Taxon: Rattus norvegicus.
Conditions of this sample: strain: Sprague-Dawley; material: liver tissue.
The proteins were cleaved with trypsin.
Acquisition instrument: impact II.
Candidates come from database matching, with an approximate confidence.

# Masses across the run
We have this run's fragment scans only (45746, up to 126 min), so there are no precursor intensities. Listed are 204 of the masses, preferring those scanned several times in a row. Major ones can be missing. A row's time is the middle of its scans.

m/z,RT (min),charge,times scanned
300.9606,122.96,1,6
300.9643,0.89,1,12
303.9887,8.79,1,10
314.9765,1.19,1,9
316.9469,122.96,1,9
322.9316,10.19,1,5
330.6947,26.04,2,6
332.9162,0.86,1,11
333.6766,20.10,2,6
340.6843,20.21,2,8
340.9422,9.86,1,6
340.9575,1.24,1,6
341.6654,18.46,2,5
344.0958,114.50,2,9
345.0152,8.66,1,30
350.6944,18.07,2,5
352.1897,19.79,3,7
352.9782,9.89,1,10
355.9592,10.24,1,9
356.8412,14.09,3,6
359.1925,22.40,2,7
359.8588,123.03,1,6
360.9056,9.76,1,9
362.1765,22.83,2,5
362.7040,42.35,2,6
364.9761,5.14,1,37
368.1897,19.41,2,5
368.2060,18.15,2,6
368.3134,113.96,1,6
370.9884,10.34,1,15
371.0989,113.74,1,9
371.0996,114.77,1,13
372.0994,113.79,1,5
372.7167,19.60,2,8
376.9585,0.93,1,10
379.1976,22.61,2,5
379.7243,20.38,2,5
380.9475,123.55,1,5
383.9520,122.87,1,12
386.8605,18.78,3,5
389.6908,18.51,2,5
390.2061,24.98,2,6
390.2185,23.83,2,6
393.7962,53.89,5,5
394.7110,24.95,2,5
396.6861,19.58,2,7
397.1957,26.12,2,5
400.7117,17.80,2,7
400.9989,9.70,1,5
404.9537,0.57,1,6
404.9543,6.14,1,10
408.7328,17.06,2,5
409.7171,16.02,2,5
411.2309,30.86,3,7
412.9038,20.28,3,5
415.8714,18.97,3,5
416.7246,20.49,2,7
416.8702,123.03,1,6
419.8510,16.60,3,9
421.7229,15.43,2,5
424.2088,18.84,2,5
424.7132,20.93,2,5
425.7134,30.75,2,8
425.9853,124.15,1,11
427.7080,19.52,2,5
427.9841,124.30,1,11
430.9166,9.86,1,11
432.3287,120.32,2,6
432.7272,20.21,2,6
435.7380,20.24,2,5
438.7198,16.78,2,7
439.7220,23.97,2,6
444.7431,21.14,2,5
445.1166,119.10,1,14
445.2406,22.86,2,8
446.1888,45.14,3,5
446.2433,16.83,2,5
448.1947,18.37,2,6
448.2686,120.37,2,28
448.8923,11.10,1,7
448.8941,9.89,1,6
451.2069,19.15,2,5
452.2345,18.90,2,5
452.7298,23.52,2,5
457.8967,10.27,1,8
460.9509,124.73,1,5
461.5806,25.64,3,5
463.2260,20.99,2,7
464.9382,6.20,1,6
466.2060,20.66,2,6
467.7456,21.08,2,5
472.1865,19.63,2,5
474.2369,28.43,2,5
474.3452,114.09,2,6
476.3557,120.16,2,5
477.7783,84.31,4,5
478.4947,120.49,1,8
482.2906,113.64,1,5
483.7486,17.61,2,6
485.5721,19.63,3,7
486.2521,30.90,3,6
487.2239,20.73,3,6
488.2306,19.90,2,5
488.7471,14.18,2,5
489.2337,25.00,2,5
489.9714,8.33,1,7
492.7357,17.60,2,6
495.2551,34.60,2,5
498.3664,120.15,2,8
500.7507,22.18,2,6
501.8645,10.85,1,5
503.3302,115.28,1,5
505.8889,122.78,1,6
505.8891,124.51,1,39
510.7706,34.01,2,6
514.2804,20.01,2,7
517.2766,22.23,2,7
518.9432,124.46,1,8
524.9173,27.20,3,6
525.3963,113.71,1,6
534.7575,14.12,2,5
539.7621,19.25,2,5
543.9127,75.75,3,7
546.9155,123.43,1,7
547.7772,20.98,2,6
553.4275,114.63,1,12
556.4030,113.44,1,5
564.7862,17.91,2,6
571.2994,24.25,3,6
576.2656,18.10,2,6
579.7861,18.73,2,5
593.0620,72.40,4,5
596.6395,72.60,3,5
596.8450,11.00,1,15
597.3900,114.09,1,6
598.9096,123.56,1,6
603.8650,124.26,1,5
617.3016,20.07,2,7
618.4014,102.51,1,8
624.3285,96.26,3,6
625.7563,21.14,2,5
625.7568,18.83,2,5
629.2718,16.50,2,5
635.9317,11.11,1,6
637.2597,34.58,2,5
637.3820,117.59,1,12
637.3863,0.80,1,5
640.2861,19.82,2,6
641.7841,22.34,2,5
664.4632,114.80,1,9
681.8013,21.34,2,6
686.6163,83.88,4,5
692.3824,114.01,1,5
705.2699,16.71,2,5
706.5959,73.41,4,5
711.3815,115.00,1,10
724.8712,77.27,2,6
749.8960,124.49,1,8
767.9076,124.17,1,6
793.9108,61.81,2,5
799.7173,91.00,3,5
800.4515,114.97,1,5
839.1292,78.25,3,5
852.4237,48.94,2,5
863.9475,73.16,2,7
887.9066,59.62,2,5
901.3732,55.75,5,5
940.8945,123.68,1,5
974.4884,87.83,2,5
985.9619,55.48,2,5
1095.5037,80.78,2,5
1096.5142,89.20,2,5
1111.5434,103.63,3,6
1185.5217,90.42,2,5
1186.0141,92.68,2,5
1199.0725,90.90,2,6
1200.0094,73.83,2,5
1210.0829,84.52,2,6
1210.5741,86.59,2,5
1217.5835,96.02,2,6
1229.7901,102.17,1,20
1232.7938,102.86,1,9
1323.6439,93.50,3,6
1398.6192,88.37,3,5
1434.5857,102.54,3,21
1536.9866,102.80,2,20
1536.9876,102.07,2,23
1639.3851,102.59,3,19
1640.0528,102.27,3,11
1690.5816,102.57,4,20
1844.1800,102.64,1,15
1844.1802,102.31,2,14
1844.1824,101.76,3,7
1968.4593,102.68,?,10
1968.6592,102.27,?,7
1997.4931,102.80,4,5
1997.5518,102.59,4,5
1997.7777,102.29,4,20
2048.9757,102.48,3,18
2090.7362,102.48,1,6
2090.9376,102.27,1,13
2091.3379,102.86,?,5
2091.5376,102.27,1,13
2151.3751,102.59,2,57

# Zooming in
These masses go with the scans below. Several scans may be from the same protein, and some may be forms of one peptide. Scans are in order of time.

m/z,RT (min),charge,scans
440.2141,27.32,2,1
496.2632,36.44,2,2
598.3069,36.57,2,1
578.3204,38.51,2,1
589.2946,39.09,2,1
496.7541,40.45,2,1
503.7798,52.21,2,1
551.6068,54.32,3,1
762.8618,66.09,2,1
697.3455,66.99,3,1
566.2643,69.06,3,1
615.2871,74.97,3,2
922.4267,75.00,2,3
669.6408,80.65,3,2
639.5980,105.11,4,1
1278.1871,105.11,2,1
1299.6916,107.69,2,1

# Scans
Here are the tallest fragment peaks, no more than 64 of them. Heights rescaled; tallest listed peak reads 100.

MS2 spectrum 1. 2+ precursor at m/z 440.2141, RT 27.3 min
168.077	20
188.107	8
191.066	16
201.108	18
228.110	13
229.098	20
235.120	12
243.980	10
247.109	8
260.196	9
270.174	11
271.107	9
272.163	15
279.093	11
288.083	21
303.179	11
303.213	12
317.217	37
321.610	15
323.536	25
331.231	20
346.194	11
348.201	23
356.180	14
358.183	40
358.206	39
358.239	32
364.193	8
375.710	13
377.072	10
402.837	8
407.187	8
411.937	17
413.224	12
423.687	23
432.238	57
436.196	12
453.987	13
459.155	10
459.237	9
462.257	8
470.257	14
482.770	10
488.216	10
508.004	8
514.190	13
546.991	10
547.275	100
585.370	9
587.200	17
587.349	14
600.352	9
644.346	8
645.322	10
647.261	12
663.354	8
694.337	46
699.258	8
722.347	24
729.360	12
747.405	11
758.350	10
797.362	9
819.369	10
Marked peaks:
- y2, 260.196
- y3, 317.217
- y5, 547.275
- y6, 694.337
- b2-H2O, 168.077
- int(DDG), 288.083
ID: NAFDDGLK
Conf.: secure, 99%
Alternatives: none

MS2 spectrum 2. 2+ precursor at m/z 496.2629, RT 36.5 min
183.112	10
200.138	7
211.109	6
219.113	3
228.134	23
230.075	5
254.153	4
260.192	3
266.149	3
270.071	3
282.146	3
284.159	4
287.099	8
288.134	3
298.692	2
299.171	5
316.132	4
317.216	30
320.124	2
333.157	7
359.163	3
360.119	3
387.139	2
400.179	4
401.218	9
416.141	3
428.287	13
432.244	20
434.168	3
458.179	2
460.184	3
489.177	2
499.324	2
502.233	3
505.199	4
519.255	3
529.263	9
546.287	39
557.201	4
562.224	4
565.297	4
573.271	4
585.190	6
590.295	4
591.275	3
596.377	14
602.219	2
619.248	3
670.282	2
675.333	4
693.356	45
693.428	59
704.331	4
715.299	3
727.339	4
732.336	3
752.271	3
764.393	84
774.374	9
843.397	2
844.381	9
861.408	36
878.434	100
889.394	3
Marked peaks:
- y3, 317.216
- y4, 432.244
- y5, 546.287
- y6, 693.356
- y7, 764.393
- y8, 878.434
- b2, 228.134
- b3, 299.171
- b7, 732.336
- y5-NH3, 529.263
- y8-NH3, 861.408
- b2-NH3, 211.109
- b3-NH3, 282.146
- b7-NH3, 715.299
- a2, 200.138
- a7, 704.331
- int(AF), 219.113
- int(ND), 230.075
- int(NDG), 287.099
- int(NAF), 333.157
- int(NDGL), 400.179
- int(FNDG), 434.168
ID: INAFNDGLK
Conf.: secure, 99%
Alternatives: none

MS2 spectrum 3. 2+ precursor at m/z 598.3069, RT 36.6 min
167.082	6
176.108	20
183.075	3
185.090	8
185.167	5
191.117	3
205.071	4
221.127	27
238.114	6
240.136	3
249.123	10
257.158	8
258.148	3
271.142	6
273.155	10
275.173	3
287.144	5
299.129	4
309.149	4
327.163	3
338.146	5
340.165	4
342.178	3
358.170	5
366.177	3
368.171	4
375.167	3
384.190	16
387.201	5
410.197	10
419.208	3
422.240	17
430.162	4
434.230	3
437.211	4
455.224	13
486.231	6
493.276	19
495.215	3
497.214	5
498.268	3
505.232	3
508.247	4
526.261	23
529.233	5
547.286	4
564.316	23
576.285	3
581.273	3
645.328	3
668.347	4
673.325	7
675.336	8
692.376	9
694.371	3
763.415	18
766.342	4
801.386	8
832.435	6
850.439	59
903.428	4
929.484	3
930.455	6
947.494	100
Marked peaks:
- y2, 275.173
- y3, 422.240
- y4, 493.276
- y5, 564.316
- y6, 692.376
- y7, 763.415
- y8, 850.439
- y9, 947.494
- b2, 249.123
- y2-NH3, 258.148
- y5-NH3, 547.286
- y6-NH3, 675.336
- y8-H2O, 832.435
- y9-H2O, 929.484
- y9-NH3, 930.455
- b5-H2O, 486.231
- b9-H2O, 903.428
- a2, 221.127
- int(PS-H2O), 167.082
- int(PS), 185.090
- int(AQA), 271.142
- int(AQAA), 342.178
- int(SAQA), 358.170
- int(PSAQ), 384.190
- int(PSAQA), 455.224
- int(PSAQAA), 526.261
ID: FTPSAQAAFQK
Conf.: secure, 99%
Alternatives: none

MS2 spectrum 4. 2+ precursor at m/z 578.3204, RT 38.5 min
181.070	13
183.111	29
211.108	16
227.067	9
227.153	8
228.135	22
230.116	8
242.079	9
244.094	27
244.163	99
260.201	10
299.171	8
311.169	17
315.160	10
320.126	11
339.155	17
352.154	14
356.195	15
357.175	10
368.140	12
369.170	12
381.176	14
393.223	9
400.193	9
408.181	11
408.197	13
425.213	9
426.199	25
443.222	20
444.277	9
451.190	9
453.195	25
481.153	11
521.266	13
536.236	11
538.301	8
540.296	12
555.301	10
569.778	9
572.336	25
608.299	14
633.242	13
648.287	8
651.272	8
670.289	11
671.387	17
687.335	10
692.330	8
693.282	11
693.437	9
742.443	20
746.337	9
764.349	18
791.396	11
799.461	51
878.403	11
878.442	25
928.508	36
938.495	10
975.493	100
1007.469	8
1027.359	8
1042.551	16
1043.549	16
Marked peaks:
- y2, 244.163
- y4, 444.277
- y5, 572.336
- y7, 742.443
- y8, 799.461
- y9, 928.508
- y10, 1042.551
- b2, 228.135
- b3, 357.175
- b2-NH3, 211.108
- int(GLQ), 299.171
- y10 M+1, 1043.549
ID: LNEGGLQSIPK
Conf.: secure, 99%
Alternatives: none

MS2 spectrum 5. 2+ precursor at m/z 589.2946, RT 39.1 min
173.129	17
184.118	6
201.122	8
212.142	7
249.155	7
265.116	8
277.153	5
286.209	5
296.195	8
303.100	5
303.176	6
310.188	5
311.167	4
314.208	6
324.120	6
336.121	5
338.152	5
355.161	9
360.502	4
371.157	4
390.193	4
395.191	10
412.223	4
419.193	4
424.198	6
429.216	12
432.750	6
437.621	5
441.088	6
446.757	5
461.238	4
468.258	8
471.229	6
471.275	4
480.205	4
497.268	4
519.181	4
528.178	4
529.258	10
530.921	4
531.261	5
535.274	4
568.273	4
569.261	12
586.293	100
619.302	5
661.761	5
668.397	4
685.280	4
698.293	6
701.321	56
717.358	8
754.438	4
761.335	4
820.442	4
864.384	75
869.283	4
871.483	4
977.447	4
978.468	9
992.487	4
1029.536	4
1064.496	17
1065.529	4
Marked peaks:
- y2, 303.176
- y5, 586.293
- y6, 701.321
- y7, 864.384
- y9, 1064.496
- b2, 201.122
- b3, 314.208
- y5-H2O, 568.273
- y5-NH3, 569.261
- b3-H2O, 296.195
- a2, 173.129
- a3, 286.209
- int(IY), 277.153
- int(YDG), 336.121
- int(PEQ), 355.161
ID: LSIYDGPEQR
Conf.: secure, 99%
Alternatives: none

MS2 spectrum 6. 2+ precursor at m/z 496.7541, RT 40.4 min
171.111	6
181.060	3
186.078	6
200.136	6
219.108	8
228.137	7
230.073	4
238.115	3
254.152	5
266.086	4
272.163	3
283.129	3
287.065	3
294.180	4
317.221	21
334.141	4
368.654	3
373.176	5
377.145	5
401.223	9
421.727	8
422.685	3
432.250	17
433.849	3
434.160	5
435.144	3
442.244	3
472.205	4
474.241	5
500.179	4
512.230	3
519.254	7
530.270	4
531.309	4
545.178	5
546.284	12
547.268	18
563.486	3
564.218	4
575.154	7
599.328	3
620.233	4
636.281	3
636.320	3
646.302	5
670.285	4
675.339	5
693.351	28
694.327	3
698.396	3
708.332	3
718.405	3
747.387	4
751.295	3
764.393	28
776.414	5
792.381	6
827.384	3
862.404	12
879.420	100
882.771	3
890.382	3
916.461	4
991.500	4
Compared with scan 1, the neutral mass is about 113.08 Da heavier. Shared peaks include scan 1's y3, y5 and y6.
Marked peaks:
- y3, 317.221
- y4, 432.250
- y5, 547.268
- y6, 694.327
- y8, 879.420
- b2, 228.137
- y8-NH3, 862.404
- a2, 200.136
- int(AFD), 334.141
ID: INAFDDGLK
Conf.: secure, 99%
Alternatives: none

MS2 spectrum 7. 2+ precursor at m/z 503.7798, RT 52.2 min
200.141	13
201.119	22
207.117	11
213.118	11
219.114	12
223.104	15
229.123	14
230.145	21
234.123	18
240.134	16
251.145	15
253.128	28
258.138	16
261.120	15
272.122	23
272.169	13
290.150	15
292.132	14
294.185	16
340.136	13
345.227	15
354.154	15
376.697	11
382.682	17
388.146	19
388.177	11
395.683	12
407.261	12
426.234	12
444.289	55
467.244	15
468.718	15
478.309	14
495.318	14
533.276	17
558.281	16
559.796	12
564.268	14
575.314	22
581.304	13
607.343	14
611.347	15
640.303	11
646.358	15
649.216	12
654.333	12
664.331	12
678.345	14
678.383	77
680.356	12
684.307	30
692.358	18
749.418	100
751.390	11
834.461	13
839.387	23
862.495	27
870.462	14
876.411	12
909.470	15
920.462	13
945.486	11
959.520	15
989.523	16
Marked peaks:
- y2, 294.185
- y3, 407.261
- y4, 478.309
- y5, 607.343
- y6, 678.383
- y7, 749.418
- y8, 862.495
- b3-H2O, 240.134
- int(AAE), 272.122
ID: GSLAAEAIFK
Conf.: secure, 99%
Alternatives: none

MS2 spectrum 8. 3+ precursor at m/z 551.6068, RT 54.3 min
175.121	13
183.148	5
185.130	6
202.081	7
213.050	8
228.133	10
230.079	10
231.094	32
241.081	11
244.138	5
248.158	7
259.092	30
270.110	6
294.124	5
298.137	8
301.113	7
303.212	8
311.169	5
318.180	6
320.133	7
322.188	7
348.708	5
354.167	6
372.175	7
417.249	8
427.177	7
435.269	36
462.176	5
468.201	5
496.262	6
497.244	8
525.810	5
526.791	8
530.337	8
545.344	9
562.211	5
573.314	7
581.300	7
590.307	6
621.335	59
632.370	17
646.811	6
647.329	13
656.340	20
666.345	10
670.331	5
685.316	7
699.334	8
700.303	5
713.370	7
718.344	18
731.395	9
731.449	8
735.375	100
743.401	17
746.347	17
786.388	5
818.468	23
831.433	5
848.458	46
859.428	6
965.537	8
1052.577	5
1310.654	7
Marked peaks:
- y2, 303.212
- y4, 545.344
- y5, 632.370
- y6, 731.449
- y7, 818.468
- y8, 965.537
- y9, 1052.577
- y9 2+, 526.791
- y11, 1310.654
- b2, 230.079
- y11-NH3 2+, 647.329
- b2-NH3, 213.050
- a2, 202.081
ID: DNLEESFSVSELRK
Conf.: secure, 99%
Alternatives: none

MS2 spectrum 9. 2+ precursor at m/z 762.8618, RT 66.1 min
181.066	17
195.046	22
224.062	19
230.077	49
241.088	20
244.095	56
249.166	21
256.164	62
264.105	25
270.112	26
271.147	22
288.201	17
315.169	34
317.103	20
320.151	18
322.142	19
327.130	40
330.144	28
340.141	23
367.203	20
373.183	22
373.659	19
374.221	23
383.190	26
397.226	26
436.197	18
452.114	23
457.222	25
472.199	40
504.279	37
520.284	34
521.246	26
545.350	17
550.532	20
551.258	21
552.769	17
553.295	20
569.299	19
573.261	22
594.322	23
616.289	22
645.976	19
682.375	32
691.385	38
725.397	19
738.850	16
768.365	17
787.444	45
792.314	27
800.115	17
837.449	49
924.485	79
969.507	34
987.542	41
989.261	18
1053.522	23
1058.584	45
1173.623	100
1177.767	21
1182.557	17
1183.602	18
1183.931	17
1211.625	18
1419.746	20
Relative to scan 8, the neutral mass is about 128.09 Da lighter. Shared peaks include that scan's b2. Moved by the same mass: that scan's y5 to 504.279 (y4 here), y8 to 837.449 (y7 here), y9 to 924.485 (y8 here), y11 to 1182.557 (y10 here).
Marked peaks:
- y2, 288.201
- y4, 504.279
- y7, 837.449
- y8, 924.485
- y9, 1053.522
- y10, 1182.557
- b2, 230.077
- b4, 472.199
- a3, 315.169
ID: DNLEESFSVSELR
Conf.: secure, 99%
Alternatives: none

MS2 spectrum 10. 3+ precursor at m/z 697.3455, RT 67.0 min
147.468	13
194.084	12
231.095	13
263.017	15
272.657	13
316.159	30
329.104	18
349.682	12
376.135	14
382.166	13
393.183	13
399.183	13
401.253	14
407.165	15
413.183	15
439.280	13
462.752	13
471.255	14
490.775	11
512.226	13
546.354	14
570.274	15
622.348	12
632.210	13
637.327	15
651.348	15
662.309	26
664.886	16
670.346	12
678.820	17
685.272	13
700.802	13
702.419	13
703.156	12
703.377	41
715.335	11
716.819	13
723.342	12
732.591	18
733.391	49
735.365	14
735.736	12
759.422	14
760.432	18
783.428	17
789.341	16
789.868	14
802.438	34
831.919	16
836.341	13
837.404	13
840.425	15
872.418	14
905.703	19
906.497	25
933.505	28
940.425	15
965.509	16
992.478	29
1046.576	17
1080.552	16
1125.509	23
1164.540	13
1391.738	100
Marked peaks:
- y7, 703.377
- y8, 802.438
- y9, 965.509
- y10, 1080.552
- b10, 1125.509
- b9-H2O, 992.478
ID: HFPVEIDTADYVSSGPSIR
Conf.: uncertain, 60%
Alternatives: none

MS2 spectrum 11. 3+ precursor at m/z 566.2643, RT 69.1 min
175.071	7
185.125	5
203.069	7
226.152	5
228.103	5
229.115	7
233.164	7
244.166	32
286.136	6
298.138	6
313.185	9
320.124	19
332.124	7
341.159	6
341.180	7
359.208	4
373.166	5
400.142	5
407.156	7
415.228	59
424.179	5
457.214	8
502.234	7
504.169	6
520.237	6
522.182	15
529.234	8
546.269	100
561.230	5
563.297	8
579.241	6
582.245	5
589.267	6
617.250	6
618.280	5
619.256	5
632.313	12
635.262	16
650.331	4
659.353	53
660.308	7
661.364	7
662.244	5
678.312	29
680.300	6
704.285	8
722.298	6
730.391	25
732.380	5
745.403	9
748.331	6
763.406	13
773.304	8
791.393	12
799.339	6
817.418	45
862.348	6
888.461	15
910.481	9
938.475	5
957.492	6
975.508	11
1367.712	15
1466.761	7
Marked peaks:
- y2, 244.166
- y4, 415.228
- y5, 546.269
- y6, 659.353
- y7, 730.391
- y8, 817.418
- y9, 888.461
- y16 2+, 791.393
- b2, 203.069
- b4, 407.156
- b5, 522.182
- b6, 635.262
- b7, 722.298
- y3-NH3, 341.180
- y10-H2O, 957.492
- b3-H2O, 332.124
- b5-H2O, 504.169
- b6-H2O, 617.250
- b7-H2O, 704.285
- b9-H2O, 862.348
- a2, 175.071
- int(FGD), 320.124
ID: DSFGDLSSASAIMGNPK
Conf.: secure, 99%
Alternatives: none

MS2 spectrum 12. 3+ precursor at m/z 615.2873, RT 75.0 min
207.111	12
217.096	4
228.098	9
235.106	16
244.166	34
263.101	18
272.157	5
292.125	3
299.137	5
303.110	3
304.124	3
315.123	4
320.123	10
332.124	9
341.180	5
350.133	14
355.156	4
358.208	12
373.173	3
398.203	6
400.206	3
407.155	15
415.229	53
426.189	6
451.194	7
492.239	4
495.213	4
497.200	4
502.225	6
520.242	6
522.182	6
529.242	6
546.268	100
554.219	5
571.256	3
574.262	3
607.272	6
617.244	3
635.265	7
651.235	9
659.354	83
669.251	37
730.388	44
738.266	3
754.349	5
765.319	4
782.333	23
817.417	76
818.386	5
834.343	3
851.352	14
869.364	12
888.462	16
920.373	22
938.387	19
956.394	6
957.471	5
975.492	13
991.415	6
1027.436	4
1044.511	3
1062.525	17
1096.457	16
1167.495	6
Against scan 11, the neutral mass is about 147.07 Da heavier. Recurring here: that scan's y2, y4, y5, y6, y7, y8 and y9. Shifted by that mass: scan 11's b2 to 350.133 (b3 here), b4 to 554.219 (b5 here), b5 to 669.251 (b6 here), b6 to 782.333 (b7 here), b7 to 869.364 (b8 here).
Marked peaks:
- y2, 244.166
- y3, 358.208
- y4, 415.229
- y5, 546.268
- y6, 659.354
- y7, 730.388
- y8, 817.417
- y9, 888.462
- y10, 975.492
- y11, 1062.525
- b2, 263.101
- b3, 350.133
- b4, 497.200
- b5, 554.219
- b6, 669.251
- b7, 782.333
- b8, 869.364
- b9, 956.394
- b10, 1027.436
- y3-NH3, 341.180
- y4-NH3, 398.203
- y5-NH3, 529.242
- y8-H2O 2+, 400.206
- y10-H2O, 957.471
- y11-H2O, 1044.511
- b3-H2O, 332.124
- b6-H2O, 651.235
- b8-H2O, 851.352
- b9-H2O, 938.387
- b11-H2O, 1096.457
- b12-H2O, 1167.495
- a2, 235.106
- int(MGN), 303.110
- int(FGD), 320.123
- int(GDLS), 373.173
- int(DSFG), 407.155
ID: FDSFGDLSSASAIMGNPK
Conf.: secure, 99%
Alternatives: none

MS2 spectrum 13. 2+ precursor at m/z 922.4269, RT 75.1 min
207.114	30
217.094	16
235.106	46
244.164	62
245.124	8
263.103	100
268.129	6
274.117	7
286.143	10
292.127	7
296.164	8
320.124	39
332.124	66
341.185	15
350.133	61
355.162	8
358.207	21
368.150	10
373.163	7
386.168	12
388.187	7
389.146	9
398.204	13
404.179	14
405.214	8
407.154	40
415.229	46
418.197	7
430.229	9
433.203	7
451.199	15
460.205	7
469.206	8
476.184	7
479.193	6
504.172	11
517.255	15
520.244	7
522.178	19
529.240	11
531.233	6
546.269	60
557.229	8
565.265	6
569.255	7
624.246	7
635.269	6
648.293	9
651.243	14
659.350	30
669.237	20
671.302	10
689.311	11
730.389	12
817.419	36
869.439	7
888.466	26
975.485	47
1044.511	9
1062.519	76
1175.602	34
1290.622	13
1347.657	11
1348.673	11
Same neutral mass as scan 12, in a different charge state and at about the same time. The peaks in common include scan 12's y4, y5, y6, y7, y8, y9, y10 and y11.
Marked peaks:
- y2, 244.164
- y3, 358.207
- y4, 415.229
- y5, 546.269
- y6, 659.350
- y7, 730.389
- y8, 817.419
- y9, 888.466
- y10, 975.485
- y11, 1062.519
- y12, 1175.602
- y13, 1290.622
- y14, 1347.657
- b2, 263.103
- b3, 350.133
- y3-NH3, 341.185
- y4-NH3, 398.204
- y5-NH3, 529.240
- y11-H2O, 1044.511
- b3-H2O, 332.124
- b4-H2O, 479.193
- b6-H2O, 651.243
- a2, 235.106
- int(SFG-H2O), 274.117
- int(SFG), 292.127
- int(FGD), 320.124
- int(DSFG), 407.154
- int(FGDL), 433.203
ID: FDSFGDLSSASAIMGNPK
Conf.: secure, 99%
Alternatives: none

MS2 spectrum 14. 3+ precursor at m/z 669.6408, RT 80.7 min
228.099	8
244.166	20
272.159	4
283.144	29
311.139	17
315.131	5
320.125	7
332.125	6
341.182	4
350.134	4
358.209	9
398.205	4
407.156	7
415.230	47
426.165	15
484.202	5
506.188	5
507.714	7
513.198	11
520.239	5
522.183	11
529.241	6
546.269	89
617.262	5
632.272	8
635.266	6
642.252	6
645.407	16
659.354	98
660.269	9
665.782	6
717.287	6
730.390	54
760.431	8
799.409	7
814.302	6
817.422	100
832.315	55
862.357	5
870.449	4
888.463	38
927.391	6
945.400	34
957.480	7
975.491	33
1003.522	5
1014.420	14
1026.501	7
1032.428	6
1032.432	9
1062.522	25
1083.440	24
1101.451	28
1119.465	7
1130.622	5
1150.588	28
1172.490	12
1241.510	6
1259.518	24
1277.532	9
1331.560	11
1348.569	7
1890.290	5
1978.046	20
Relative to scan 12, this peptide measures about 163.06 Da heavier. The peaks in common include that scan's y4, y5, y6, y7, y8, y9, y10 and y11. Moved by the same mass: scan 12's b2 to 426.165 (b3 here), b3 to 513.198 (b4 here), b4 to 660.269 (b5 here), b5 to 717.287 (b6 here), b6 to 832.315 (b7 here).
Marked peaks:
- y2, 244.166
- y3, 358.209
- y4, 415.230
- y5, 546.269
- y6, 659.354
- y7, 730.390
- y8, 817.422
- y9, 888.463
- y10, 975.491
- y11, 1062.522
- b2, 311.139
- b3, 426.165
- b4, 513.198
- b5, 660.269
- b6, 717.287
- b7, 832.315
- b8, 945.400
- b9, 1032.432
- b10, 1119.465
- b12, 1277.532
- b13, 1348.569
- y3-NH3, 341.182
- y4-NH3, 398.205
- y5-NH3, 529.241
- y8-H2O, 799.409
- y9-H2O, 870.449
- y10-H2O, 957.480
- b5-H2O, 642.252
- b7-H2O, 814.302
- b8-H2O, 927.391
- b9-H2O, 1014.420
- b10-H2O, 1101.451
- b11-H2O, 1172.490
- b12-H2O, 1259.518
- a2, 283.144
- a5, 632.272
- int(SAI), 272.159
- int(FGD), 320.125
- int(FDS-H2O), 332.125
- int(FDS), 350.134
- int(DSFG), 407.156
ID: YFDSFGDLSSASAIMGNPK
Conf.: secure, 99%
Alternatives: none

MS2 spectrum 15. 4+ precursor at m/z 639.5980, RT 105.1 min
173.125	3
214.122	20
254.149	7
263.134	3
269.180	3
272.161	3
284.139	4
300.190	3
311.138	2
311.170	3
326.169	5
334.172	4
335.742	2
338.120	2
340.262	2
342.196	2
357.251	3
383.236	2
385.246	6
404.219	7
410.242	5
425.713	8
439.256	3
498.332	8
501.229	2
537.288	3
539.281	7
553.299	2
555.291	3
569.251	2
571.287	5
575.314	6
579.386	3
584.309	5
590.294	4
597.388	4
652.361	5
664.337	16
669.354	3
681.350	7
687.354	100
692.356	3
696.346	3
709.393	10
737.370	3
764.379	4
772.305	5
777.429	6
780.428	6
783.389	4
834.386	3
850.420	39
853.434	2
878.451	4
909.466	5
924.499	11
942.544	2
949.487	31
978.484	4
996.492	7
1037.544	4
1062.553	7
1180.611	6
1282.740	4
Marked peaks:
- y3, 404.219
- y4, 590.294
- y5, 687.354
- y6, 850.420
- y6 2+, 425.713
- y7, 949.487
- y8, 1062.553
- b2, 214.122
- b3, 311.170
- b4, 410.242
- b5, 539.281
- b6, 652.361
- b7, 709.393
- b8, 780.428
- b9, 909.466
- b10, 996.492
- b12, 1180.611
- y5-H2O, 669.354
- b7-NH3, 692.356
- b10-H2O, 978.484
- int(SLA-H2O), 254.149
- int(SLA), 272.161
- int(PW), 284.139
- int(PVE), 326.169
- int(LASL), 385.246
- int(PVEI), 439.256
ID: VNPVEIGAESLASLLIVYPWTQR
Conf.: secure, 99%
Alternatives: none

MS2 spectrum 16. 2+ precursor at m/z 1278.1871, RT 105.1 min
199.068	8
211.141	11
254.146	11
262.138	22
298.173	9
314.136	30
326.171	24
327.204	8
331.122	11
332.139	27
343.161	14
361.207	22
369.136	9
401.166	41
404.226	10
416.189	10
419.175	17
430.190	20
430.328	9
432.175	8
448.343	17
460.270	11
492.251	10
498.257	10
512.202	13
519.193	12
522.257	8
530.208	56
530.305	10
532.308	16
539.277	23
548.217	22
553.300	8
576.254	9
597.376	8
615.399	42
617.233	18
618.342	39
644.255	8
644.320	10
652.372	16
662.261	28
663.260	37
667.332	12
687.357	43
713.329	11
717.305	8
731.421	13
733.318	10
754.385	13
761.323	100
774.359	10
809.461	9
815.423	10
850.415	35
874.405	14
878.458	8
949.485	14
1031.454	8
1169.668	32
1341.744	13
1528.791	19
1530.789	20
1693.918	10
The same neutral mass as scan 15, at another charge and at about the same time. The peaks in common include that scan's b5, b6, y3, y5, y6 and y7.
Marked peaks:
- y3, 404.226
- y5, 687.357
- y6, 850.415
- y7, 949.485
- b5, 539.277
- b6, 652.372
- b5-NH3, 522.257
ID: VNPVEIGAESLASLLIVYPWTQR
Conf.: probable, 90%
Alternatives: none

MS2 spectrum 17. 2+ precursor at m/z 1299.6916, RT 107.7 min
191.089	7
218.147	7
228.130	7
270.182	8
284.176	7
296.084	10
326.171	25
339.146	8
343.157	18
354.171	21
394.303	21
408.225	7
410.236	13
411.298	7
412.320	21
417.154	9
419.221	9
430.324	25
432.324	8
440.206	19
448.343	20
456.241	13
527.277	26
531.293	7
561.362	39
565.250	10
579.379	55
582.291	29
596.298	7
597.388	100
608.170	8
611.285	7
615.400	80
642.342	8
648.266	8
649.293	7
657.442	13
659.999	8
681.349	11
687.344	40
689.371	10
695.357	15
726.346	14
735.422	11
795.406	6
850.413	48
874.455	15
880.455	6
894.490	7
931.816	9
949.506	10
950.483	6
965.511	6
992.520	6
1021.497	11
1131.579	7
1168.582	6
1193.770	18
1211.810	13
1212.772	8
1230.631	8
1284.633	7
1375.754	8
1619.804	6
Marked peaks:
- y5, 687.344
- y6, 850.413
- y7, 949.506
- y11, 1375.754
- b3, 354.171
- b5, 582.291
- b6, 695.357
- b5-NH3, 565.250
- b10-H2O, 1021.497
ID: [Carbamyl]-VNPVEIGAESLASLLIVYPWTQR
Conf.: uncertain, 40%
Alternatives: none

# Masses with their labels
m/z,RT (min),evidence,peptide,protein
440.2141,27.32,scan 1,NAFDDGLK,Hbb (or a close relative)
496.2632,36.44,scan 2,INAFNDGLK,Hbb (or a close relative)
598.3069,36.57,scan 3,FTPSAQAAFQK,a variant or close relative of Hbb
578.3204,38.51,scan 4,LNEGGLQSIPK,Etfdh
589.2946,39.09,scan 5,LSIYDGPEQR,Etfdh
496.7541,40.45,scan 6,INAFDDGLK,Hbb (or a close relative)
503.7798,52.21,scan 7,GSLAAEAIFK,Etfdh
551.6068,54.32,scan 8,DNLEESFSVSELRK,Lactb2
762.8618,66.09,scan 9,DNLEESFSVSELR,Lactb2
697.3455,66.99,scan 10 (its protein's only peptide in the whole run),HFPVEIDTADYVSSGPSIR (uncertain),"Mrps35, if the peptide is right (rests on one peptide)"
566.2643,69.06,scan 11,DSFGDLSSASAIMGNPK,Hbb (or a close relative)
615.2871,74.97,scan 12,FDSFGDLSSASAIMGNPK,Hbb (or a close relative)
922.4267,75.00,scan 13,FDSFGDLSSASAIMGNPK,Hbb (or a close relative)
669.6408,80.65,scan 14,YFDSFGDLSSASAIMGNPK,Hbb (or a close relative)
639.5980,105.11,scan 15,VNPVEIGAESLASLLIVYPWTQR,a variant or close relative of Hbb
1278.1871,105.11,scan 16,VNPVEIGAESLASLLIVYPWTQR,a variant or close relative of Hbb
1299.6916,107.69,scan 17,[Carbamyl]-VNPVEIGAESLASLLIVYPWTQR (only a guess),"a variant or close relative of Hbb, if the peptide is right"

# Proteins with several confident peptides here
- Scans 1, 2, 3, 6, 11, 12, 13, 14, 15 and 16: 8 peptides of Hemoglobin subunit beta-1 (Hbb, P02091) or of its close relatives. Scan 17 may belong here too.
- Scans 4, 5 and 7: 3 peptides of Electron transfer flavoprotein-ubiquinone oxidoreductase, mitochondrial (Etfdh, Q6UPE1). These scans cover residues 365-375, 406-415 and 549-558 of its 616 residues.
- Scans 8 and 9: 2 peptides of Endoribonuclease LACTB2 (Lactb2, Q561R9). These scans cover residues 230-243 of its 288 residues.